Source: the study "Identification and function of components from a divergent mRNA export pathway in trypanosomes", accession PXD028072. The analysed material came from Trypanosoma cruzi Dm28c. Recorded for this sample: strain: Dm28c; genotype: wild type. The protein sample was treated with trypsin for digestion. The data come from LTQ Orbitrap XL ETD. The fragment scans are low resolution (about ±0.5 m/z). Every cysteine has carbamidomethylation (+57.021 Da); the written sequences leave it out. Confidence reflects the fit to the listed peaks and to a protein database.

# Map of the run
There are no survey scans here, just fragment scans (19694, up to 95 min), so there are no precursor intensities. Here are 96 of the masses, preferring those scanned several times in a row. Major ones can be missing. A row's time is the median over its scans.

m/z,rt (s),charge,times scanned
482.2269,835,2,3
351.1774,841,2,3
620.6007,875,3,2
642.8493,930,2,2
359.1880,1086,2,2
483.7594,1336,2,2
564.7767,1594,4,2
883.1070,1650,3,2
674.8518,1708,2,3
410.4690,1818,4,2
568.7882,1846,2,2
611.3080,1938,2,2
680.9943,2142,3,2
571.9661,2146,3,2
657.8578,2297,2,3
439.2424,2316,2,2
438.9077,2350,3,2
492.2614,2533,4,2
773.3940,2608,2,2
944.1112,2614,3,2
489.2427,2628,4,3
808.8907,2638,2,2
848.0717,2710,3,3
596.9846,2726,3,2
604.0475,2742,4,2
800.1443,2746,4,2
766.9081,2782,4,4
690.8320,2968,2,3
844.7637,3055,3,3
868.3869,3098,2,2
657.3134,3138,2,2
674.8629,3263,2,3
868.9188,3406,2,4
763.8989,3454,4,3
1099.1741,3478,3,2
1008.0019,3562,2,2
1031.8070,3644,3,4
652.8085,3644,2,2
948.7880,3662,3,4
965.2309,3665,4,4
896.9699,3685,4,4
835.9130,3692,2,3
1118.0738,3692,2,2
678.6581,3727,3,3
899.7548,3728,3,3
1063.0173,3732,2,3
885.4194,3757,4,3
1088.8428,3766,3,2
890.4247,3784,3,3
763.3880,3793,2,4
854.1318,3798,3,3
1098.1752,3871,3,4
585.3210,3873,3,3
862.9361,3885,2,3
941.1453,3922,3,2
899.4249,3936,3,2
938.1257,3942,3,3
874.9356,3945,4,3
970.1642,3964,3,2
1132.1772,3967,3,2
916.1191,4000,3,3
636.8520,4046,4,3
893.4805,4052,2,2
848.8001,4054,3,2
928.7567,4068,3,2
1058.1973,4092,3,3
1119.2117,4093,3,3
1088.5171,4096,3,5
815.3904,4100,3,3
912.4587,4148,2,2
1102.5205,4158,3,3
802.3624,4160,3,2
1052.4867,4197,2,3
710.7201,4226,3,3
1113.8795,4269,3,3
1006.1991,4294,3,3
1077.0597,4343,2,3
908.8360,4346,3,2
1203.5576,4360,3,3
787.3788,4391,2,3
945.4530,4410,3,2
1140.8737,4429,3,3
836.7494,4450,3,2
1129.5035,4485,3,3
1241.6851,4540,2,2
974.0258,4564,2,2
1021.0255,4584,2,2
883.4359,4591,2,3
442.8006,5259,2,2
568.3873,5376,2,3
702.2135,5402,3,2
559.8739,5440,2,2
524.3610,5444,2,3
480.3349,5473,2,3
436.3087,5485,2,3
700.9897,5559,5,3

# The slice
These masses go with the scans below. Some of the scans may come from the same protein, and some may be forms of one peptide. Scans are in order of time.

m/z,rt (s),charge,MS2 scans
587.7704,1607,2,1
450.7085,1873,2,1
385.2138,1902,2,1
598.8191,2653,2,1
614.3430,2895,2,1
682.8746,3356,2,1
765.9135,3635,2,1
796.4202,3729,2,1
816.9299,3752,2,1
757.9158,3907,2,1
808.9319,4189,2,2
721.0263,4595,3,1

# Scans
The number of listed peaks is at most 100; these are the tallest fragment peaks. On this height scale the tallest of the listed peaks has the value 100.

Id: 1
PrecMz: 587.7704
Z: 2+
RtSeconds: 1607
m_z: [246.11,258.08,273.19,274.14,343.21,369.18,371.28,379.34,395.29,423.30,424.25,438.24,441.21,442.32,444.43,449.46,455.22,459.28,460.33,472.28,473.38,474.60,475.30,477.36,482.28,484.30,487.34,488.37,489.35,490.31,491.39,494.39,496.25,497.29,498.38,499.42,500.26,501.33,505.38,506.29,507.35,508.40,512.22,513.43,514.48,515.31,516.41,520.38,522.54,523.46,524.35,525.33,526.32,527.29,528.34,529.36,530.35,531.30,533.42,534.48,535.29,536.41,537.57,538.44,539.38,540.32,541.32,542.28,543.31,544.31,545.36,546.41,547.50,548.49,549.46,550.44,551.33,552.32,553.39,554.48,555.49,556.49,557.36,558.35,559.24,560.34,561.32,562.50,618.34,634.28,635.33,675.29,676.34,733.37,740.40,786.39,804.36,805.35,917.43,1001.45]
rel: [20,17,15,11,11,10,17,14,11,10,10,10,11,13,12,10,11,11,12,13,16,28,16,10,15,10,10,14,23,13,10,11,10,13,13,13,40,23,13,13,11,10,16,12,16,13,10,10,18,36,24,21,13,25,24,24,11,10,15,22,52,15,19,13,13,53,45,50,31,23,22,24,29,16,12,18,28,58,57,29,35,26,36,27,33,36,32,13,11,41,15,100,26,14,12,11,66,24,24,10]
Labelled peaks: 675.29 = y6 | 804.36 = y7 | 500.26 = b5 | 557.36 = b6 | 559.24 = y10^2 | 676.34 = y6+i | 805.35 = y7+i | 917.43 = y8 | 489.35 = y4 | 371.28 = b4 | 258.08 = b3 | 482.28 = b5-H2O | 343.21 = a4 | 618.34 = y5
Candidate: GAEIEGENAER
ID confidence: 99%
Alternative assignments: none
From: ABC transporter (TCDM_01636, V5BPB7)

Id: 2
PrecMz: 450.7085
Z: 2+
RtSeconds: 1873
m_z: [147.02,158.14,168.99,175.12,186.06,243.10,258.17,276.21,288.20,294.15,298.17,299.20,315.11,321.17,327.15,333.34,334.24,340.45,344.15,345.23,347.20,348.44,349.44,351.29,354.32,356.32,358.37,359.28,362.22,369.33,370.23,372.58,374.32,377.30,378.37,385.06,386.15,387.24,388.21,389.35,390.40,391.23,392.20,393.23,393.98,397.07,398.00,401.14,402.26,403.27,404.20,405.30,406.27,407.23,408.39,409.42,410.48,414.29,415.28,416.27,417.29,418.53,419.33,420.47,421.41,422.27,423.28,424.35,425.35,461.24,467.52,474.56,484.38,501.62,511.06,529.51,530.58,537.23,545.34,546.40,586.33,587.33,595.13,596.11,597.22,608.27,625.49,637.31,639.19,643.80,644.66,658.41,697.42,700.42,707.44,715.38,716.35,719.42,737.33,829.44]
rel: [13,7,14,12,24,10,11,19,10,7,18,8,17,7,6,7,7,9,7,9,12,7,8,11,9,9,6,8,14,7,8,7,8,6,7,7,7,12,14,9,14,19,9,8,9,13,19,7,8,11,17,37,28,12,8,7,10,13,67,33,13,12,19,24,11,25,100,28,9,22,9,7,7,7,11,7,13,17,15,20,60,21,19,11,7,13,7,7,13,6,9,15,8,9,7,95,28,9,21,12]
Labelled peaks: 423.28 = y3 | 715.38 = y5 | 415.28 = y6^2 | 586.33 = y4 | 405.30 = y3-H2O | 424.35 = y3+i | 716.35 = y5+i | 186.06 = b2 | 461.24 = b4-NH3 | 587.33 = y4+i | 737.33 = b6-NH3 | 276.21 = y2 | 298.17 = b3-NH3 | 315.11 = b3 | 608.27 = b5-NH3 | 829.44 = y6 | 258.17 = y2-H2O | 158.14 = a2 | 358.37 = y5^2
Candidate: ANEYFEK
ID confidence: 99%
Alternative assignments: none
From: thioredoxin-dependent peroxiredoxin (TCDM_10705, V5ALW5)

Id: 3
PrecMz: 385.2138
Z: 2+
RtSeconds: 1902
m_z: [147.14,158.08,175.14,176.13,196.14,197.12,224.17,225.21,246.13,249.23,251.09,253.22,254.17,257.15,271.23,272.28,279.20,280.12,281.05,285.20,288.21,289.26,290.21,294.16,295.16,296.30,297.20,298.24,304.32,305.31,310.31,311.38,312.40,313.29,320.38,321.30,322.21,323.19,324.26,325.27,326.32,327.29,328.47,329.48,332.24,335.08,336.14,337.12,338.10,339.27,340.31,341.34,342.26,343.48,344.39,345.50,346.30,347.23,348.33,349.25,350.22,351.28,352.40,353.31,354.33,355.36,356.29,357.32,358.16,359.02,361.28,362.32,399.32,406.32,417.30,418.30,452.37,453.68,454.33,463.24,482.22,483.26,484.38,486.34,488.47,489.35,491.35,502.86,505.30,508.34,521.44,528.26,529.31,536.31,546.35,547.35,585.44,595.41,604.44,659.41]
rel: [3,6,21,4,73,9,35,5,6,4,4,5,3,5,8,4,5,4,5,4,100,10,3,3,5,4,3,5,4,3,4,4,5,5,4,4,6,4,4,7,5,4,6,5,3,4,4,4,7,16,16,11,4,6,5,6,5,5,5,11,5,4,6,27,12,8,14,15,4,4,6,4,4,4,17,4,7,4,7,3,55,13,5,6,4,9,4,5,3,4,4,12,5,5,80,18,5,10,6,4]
Labelled peaks: none made
Candidate: none found

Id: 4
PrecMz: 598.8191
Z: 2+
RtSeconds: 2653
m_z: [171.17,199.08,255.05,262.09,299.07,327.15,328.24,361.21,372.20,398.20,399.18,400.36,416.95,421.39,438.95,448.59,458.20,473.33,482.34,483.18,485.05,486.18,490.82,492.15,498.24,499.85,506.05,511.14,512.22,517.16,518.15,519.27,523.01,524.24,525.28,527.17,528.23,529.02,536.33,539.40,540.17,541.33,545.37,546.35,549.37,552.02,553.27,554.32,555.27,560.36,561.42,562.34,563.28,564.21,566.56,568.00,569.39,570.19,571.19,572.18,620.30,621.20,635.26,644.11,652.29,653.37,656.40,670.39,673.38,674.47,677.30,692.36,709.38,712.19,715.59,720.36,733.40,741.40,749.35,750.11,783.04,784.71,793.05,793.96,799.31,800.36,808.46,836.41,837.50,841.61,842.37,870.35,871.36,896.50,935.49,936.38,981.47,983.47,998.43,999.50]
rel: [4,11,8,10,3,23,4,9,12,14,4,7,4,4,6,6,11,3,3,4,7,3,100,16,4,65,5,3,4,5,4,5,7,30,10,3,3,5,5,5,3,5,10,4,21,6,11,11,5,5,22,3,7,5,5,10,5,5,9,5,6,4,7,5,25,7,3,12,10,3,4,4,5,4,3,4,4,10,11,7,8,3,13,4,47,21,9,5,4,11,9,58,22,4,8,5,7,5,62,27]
Labelled peaks: 490.82 = y8-H2O^2 | 499.85 = y8^2 | 998.43 = y8 | 870.35 = y7 | 799.31 = y6 | 524.24 = y4 | 999.50 = y8+i | 652.29 = y5 | 327.15 = b3 | 871.36 = y7+i | 800.36 = y6+i | 549.37 = y9^2 | 398.20 = b4 | 199.08 = b2 | 262.09 = y2 | 545.37 = b5 | 525.28 = y4+i | 673.38 = b6 | 361.21 = y3 | 935.49 = b8 | 981.47 = y8-NH3 | 635.26 = y5-NH3 | 653.37 = y5+i | 936.38 = b8+i | 836.41 = b7 | 399.18 = b4+i | 546.35 = b5+i | 171.17 = a2 | 674.47 = b6+i | 527.17 = b5-H2O | 528.23 = b5-NH3 | 299.07 = a3
Candidate: VVQAFQYVDK
ID confidence: 99%
Alternative assignments: none
From: thioredoxin-dependent peroxiredoxin (TCDM_10705, V5ALW5)

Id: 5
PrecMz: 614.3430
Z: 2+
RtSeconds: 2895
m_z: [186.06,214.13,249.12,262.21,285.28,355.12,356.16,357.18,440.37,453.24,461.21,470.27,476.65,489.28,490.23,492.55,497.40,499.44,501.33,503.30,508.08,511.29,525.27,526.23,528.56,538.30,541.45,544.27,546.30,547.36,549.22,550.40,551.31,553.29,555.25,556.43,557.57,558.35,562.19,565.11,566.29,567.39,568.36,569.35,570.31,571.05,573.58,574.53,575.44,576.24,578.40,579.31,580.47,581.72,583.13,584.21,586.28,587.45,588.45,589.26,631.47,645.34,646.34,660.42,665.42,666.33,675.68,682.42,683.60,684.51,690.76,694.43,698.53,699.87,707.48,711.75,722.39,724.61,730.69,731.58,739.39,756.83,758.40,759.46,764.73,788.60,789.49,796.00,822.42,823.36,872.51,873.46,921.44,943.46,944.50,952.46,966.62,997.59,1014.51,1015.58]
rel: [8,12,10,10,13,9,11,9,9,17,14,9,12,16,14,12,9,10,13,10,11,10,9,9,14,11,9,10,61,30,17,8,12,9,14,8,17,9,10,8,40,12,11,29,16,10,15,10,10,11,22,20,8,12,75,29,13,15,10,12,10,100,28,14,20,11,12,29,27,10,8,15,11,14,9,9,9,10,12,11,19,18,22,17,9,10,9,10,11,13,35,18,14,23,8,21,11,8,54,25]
Labelled peaks: 645.34 = y6 | 583.13 = b6 | 546.30 = y5 | 1014.51 = y10 | 566.29 = b6-NH3 | 872.51 = y8 | 547.36 = y5+i | 682.42 = b7 | 584.21 = b6+i | 646.34 = y6+i | 1015.58 = y10+i | 943.46 = y9 | 758.40 = y7 | 739.39 = b8 | 873.46 = y8+i | 453.24 = b5-NH3 | 489.28 = y4 | 567.39 = b6-NH3+i | 214.13 = b2 | 356.16 = b4 | 262.21 = y2 | 722.39 = b8-NH3 | 470.27 = b5 | 944.50 = y9+i | 186.06 = a2
Candidate: NVAANIVGNLSR
ID confidence: 99%
Alternative assignments: none
From: Putative importin beta-1 subunit (C4B63_47g73, A0A2V2V2Y4)

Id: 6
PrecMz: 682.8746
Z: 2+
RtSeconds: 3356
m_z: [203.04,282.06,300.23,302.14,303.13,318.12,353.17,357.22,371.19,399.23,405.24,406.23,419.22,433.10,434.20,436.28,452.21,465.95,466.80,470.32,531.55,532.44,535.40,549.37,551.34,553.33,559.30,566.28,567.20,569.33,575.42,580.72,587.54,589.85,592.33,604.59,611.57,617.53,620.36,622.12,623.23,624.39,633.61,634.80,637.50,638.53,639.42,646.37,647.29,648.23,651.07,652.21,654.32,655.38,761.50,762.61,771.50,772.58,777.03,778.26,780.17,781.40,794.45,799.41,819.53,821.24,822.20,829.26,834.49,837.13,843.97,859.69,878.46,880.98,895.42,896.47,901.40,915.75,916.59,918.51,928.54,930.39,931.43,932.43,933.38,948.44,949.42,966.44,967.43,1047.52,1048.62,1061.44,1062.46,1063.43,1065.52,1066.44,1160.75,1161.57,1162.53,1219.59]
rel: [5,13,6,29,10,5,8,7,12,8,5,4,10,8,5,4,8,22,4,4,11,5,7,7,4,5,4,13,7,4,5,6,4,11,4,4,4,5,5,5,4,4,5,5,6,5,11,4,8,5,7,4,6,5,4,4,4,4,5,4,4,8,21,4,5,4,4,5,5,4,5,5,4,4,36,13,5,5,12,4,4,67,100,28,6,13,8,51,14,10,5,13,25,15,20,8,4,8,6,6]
Labelled peaks: 966.44 = y9 | 895.42 = y8 | 794.45 = y7 | 1065.52 = y10 | 967.43 = y9+i | 282.06 = b3-H2O | 948.44 = y9-H2O | 896.47 = y8+i | 566.28 = y5 | 371.19 = a4 | 589.85 = y11^2 | 419.22 = y4 | 1047.52 = b10 | 1066.44 = y10+i | 399.23 = b4 | 452.21 = b5-H2O | 1161.57 = y11-NH3 | 781.40 = b8-H2O | 1162.53 = y11-NH3+i | 1048.62 = b10+i | 553.33 = b6-H2O | 318.12 = y3 | 918.51 = a9 | 470.32 = b5 | 799.41 = b8 | 928.54 = b9-H2O
Candidate: VSIVATDIFTGNK
ID confidence: 99%
Alternative assignments: none
From: Eukaryotic translation initiation factor 5A (C4B63_19g167, A0A2V2VLM6)

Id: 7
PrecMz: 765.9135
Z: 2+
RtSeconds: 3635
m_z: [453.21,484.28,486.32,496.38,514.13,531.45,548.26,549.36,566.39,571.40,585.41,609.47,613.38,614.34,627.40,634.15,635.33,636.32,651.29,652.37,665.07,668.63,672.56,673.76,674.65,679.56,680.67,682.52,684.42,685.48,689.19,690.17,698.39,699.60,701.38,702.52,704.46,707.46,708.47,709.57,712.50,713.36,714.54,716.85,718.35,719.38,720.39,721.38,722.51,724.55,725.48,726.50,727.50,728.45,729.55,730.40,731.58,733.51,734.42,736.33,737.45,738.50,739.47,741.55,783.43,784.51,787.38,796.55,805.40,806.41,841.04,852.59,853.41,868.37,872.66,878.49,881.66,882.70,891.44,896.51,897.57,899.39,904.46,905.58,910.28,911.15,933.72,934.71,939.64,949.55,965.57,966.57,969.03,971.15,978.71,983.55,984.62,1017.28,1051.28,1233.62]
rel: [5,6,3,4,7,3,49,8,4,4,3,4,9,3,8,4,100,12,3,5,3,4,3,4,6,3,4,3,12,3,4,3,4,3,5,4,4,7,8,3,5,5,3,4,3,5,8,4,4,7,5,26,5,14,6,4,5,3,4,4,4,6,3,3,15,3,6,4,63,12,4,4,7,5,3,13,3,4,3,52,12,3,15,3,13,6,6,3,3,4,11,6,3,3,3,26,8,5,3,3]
Labelled peaks: 635.33 = y5 | 805.40 = y7 | 896.51 = b9 | 548.26 = y4 | 726.50 = b7 | 983.55 = b10 | 904.46 = y8 | 783.43 = b8 | 878.49 = b9-H2O | 806.41 = y7+i | 636.32 = y5+i | 897.57 = b9+i | 965.57 = b10-H2O | 708.47 = b7-H2O | 549.36 = y4+i | 627.40 = b6 | 984.62 = b10+i | 787.38 = y7-H2O | 966.57 = b10-H2O+i | 727.50 = b7+i | 496.38 = b5-H2O | 784.51 = b8+i | 905.58 = y8+i | 1233.62 = y11 | 486.32 = a5 | 709.57 = b7-H2O+i
Candidate: AIITDLVGLSPM[Oxidation]ER
ID confidence: 99%
Alternative assignments: none
From: Ribosomal protein L36 (TCDM_14524, V5BDJ2)

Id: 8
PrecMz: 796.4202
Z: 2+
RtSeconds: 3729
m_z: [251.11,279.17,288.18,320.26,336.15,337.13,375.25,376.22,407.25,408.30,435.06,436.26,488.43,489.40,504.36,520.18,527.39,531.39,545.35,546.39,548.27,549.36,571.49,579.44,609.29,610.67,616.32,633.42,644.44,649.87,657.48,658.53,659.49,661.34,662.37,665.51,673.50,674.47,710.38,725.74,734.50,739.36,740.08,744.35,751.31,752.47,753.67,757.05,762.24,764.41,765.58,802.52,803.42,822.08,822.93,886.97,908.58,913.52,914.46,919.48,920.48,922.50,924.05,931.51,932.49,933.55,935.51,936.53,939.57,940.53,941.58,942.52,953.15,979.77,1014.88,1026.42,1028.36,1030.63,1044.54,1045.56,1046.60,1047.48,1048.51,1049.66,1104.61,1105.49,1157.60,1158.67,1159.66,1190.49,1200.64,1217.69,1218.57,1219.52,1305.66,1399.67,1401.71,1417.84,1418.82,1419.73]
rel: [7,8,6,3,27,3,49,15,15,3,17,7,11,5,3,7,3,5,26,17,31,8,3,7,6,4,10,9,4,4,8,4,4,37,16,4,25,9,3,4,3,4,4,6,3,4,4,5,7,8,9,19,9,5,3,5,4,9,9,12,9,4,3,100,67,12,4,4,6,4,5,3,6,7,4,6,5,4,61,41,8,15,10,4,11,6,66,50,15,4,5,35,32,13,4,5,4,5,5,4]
Labelled peaks: 931.51 = y8 | 932.49 = y8+i | 1157.60 = y10 | 1044.54 = y9 | 1158.67 = y10+i | 375.25 = y3 | 1045.56 = y9+i | 661.34 = b6 | 1217.69 = b11 | 1218.57 = b11+i | 548.27 = b5 | 336.15 = b3 | 545.35 = y5 | 673.50 = y6 | 802.52 = y7 | 435.06 = b4 | 662.37 = b6+i | 1047.48 = b9 | 407.25 = a4 | 376.22 = y3+i | 919.48 = b8 | 1104.61 = b10 | 488.43 = y4 | 1048.51 = b9+i | 674.47 = y6+i | 914.46 = y8-NH3 | 803.42 = y7+i | 633.42 = a6 | 920.48 = b8+i | 913.52 = y8-H2O | 657.48 = y12^2 | 279.17 = b2 | 549.36 = b5+i | 251.11 = a2 | 1105.49 = b10+i | 288.18 = y2 | 1200.64 = b11-NH3 | 1399.67 = b13-H2O | 1417.84 = b13 | 527.39 = y5-H2O
Candidate: DYGVLIEEQGISLR
ID confidence: 99%
Alternative assignments: none
From: thioredoxin-dependent peroxiredoxin (TCDM_10705, V5ALW5)

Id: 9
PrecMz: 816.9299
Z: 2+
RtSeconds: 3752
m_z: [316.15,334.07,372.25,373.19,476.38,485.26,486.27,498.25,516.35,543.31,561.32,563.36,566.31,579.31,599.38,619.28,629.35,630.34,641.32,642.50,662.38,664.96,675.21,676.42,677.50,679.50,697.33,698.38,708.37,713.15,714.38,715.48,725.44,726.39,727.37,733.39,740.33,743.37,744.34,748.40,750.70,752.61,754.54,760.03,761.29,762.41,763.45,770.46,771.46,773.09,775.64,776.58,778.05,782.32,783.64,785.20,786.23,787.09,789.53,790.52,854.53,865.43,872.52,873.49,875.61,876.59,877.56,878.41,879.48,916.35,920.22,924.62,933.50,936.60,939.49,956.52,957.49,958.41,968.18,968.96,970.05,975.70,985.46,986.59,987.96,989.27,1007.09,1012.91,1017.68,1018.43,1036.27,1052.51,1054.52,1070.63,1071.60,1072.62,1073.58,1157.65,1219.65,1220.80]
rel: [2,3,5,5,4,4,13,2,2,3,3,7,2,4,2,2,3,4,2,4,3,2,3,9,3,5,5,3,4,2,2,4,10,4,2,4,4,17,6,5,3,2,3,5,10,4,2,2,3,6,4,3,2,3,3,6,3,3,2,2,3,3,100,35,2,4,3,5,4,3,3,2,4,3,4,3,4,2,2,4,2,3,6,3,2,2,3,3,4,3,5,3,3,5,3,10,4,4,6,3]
Labelled peaks: 872.52 = y8 | 873.49 = y8+i | 743.37 = b8-H2O | 1072.62 = y10 | 761.29 = b8 | 676.42 = y6 | 563.36 = y5 | 1219.65 = y11 | 744.34 = b8-H2O+i | 1070.63 = b11 | 957.49 = b10 | 1157.65 = b12 | 630.34 = b7-H2O | 1073.58 = y10+i | 939.49 = b10-H2O | 762.41 = b8+i | 854.53 = y8-H2O | 1220.80 = y11+i | 677.50 = y6+i | 561.32 = b6 | 1071.60 = b11+i | 543.31 = b6-H2O | 1052.51 = b11-H2O | 958.41 = b10+i
Candidate: GGLGEM[Oxidation]SIPVLSDLTK
ID confidence: 99%
Alternative assignments: none
From: thioredoxin-dependent peroxiredoxin (TCDM_10705, V5ALW5)

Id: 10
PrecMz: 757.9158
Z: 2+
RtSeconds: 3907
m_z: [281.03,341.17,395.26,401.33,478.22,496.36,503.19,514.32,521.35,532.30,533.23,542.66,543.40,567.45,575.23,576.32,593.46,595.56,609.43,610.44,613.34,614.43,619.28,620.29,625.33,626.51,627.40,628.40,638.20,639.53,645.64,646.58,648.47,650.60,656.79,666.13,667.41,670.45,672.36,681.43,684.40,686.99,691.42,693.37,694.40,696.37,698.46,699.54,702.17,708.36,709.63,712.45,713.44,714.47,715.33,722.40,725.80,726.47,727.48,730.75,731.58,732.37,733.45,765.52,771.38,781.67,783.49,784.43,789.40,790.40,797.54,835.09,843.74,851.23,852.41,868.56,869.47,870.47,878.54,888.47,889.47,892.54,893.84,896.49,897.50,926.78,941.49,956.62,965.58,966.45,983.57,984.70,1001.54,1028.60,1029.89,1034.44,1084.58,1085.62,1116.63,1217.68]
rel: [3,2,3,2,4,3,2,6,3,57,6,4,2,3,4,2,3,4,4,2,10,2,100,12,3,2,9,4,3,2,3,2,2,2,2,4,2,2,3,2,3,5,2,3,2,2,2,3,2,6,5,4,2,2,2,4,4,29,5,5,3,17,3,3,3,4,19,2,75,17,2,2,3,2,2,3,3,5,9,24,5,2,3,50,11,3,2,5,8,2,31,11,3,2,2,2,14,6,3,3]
Against scan 7, the neutral mass is about 16.00 Da lighter. Shared peaks include scan 7's b6, b7, b8, b9 and b10. Shifted by that mass: that scan's y4 to 532.30, y5 to 619.28, y7 to 789.40, y8 to 888.47, y11 to 1217.68.
Labelled peaks: 619.28 = y5 | 789.40 = y7 | 532.30 = y4 | 896.49 = b9 | 983.57 = b10 | 726.47 = b7 | 888.47 = y8 | 783.49 = b8 | 790.40 = y7+i | 732.37 = y6 | 620.29 = y5+i | 897.50 = b9+i | 984.70 = b10+i | 627.40 = b6 | 878.54 = b9-H2O | 965.58 = b10-H2O | 533.23 = y4+i | 708.36 = b7-H2O | 514.32 = b5 | 727.48 = b7+i | 889.47 = y8+i | 870.47 = y8-H2O | 628.40 = b6+i | 1001.54 = y9 | 496.36 = b5-H2O | 733.45 = y6+i | 771.38 = y7-H2O | 765.52 = b8-H2O | 1116.63 = y10 | 1217.68 = y11 | 966.45 = b10-H2O+i | 715.33 = y6-NH3 | 784.43 = b8+i
Candidate: AIITDLVGLSPMER
ID confidence: 99%
Alternative assignments: none
From: Ribosomal protein L36 (TCDM_14524, V5BDJ2)

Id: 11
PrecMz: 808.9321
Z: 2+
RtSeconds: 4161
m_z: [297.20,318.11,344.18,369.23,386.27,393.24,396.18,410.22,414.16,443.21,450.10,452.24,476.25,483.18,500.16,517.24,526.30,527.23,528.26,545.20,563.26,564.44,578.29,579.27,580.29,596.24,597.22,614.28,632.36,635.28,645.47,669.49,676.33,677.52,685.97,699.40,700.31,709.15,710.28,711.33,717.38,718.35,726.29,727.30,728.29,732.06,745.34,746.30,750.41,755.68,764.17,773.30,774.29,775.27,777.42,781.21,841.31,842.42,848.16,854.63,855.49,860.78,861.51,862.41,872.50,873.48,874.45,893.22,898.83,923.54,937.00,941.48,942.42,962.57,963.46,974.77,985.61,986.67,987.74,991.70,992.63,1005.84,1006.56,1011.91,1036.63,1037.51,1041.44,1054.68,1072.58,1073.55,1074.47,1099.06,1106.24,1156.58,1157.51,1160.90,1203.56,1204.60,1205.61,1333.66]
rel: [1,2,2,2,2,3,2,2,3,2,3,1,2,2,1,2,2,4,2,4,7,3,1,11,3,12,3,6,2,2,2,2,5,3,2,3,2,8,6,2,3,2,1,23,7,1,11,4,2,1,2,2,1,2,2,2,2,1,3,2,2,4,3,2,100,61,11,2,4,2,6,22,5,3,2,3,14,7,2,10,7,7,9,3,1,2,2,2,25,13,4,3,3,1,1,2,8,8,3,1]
Relative to scan 9, this peptide measures about 16.00 Da lighter. The peaks in common include that scan's y5, y6, y8 and y10. Shifted by that mass: scan 9's b6 to 545.20, b8 to 745.34, b10 to 941.48, y11 to 1203.56.
Labelled peaks: 872.50 = y8 | 873.48 = y8+i | 1072.58 = y10 | 727.30 = b8-H2O | 941.48 = b10 | 985.61 = y9 | 1073.55 = y10+i | 745.34 = b8 | 1203.56 = y11 | 986.67 = y9+i | 563.26 = y5 | 728.29 = b8-H2O+i | 614.28 = b7-H2O | 942.42 = b10+i | 676.33 = y6 | 527.23 = b6-H2O | 746.30 = b8+i | 545.20 = b6 | 564.44 = y5+i | 414.16 = b5 | 717.38 = a8 | 632.36 = b7 | 517.24 = a6 | 923.54 = b10-H2O | 528.26 = b6-H2O+i
Candidate: GGLGEMSIPVLSDLTK
ID confidence: 99%
Alternative assignments: none
From: thioredoxin-dependent peroxiredoxin (TCDM_10705, V5ALW5)

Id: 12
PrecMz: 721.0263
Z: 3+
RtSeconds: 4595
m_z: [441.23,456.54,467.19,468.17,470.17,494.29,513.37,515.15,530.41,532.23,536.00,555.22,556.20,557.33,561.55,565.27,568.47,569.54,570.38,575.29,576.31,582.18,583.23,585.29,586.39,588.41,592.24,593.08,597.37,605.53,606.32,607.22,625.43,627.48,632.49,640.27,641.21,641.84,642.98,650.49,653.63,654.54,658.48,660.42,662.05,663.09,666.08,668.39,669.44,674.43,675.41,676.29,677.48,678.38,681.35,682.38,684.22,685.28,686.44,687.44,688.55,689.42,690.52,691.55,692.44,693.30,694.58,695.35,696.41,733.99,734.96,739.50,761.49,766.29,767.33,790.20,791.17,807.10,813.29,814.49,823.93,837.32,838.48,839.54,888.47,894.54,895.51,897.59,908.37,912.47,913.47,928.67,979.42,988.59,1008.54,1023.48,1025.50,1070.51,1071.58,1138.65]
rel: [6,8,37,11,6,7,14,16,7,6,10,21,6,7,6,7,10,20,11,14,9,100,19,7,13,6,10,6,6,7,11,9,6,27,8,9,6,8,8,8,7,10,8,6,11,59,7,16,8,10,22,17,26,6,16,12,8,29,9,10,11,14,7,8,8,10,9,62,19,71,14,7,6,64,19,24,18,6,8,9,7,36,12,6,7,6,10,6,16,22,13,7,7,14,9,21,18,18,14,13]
Labelled peaks: 582.18 = y4 | 733.99 = b15^2 | 766.29 = y6 | 695.35 = y5 | 663.09 = b13^2 | 467.19 = y3 | 837.32 = y7 | 627.48 = b12^2 | 912.47 = b9 | 1023.48 = y9 | 696.41 = y5+i | 583.23 = y4+i | 767.33 = y6+i | 1025.50 = b10 | 681.35 = b7-H2O | 908.37 = y8 | 515.15 = b5 | 513.37 = b10^2 | 1138.65 = b11 | 913.47 = b9+i | 838.48 = y7+i | 468.17 = y3+i | 823.93 = y15^2 | 888.47 = y16^2 | 625.43 = y11^2
Candidate: SVAQEALNVLIDAAAIDCCK
ID confidence: 99%
Alternative assignments: none
From: Putative importin beta-1 subunit (C4B63_47g73, A0A2V2V2Y4)

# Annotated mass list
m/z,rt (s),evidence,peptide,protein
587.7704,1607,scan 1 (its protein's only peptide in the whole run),GAEIEGENAER,ABC transporter (V5BPB7) (rests on one peptide)
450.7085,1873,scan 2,ANEYFEK,thioredoxin-dependent peroxiredoxin (V5ALW5)
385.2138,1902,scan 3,not assigned,-
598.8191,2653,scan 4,VVQAFQYVDK,thioredoxin-dependent peroxiredoxin (V5ALW5)
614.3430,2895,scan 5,NVAANIVGNLSR,Putative importin beta-1 subunit (A0A2V2V2Y4)
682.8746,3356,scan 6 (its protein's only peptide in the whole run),VSIVATDIFTGNK,Eukaryotic translation initiation factor 5A (A0A2V2VLM6) (rests on one peptide)
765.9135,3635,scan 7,AIITDLVGLSPM[Oxidation]ER,Ribosomal protein L36 (V5BDJ2)
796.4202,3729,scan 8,DYGVLIEEQGISLR,thioredoxin-dependent peroxiredoxin (V5ALW5)
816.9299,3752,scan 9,GGLGEM[Oxidation]SIPVLSDLTK,thioredoxin-dependent peroxiredoxin (V5ALW5)
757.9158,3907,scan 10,AIITDLVGLSPMER,Ribosomal protein L36 (V5BDJ2)
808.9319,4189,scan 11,GGLGEMSIPVLSDLTK,thioredoxin-dependent peroxiredoxin (V5ALW5)
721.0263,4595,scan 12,SVAQEALNVLIDAAAIDCCK,Putative importin beta-1 subunit (A0A2V2V2Y4)

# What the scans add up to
- Scans 2, 4, 8, 9 and 11: 4 peptides of thioredoxin-dependent peroxiredoxin (TCDM_10705, V5ALW5). These scans cover residues 227-242, 247-260, 291-300 and 321-327 of its 329 residues.
- Scans 5 and 12: 2 peptides of Putative importin beta-1 subunit (C4B63_47g73, A0A2V2V2Y4). These scans cover residues 111-122 and 513-532 of its 864 residues.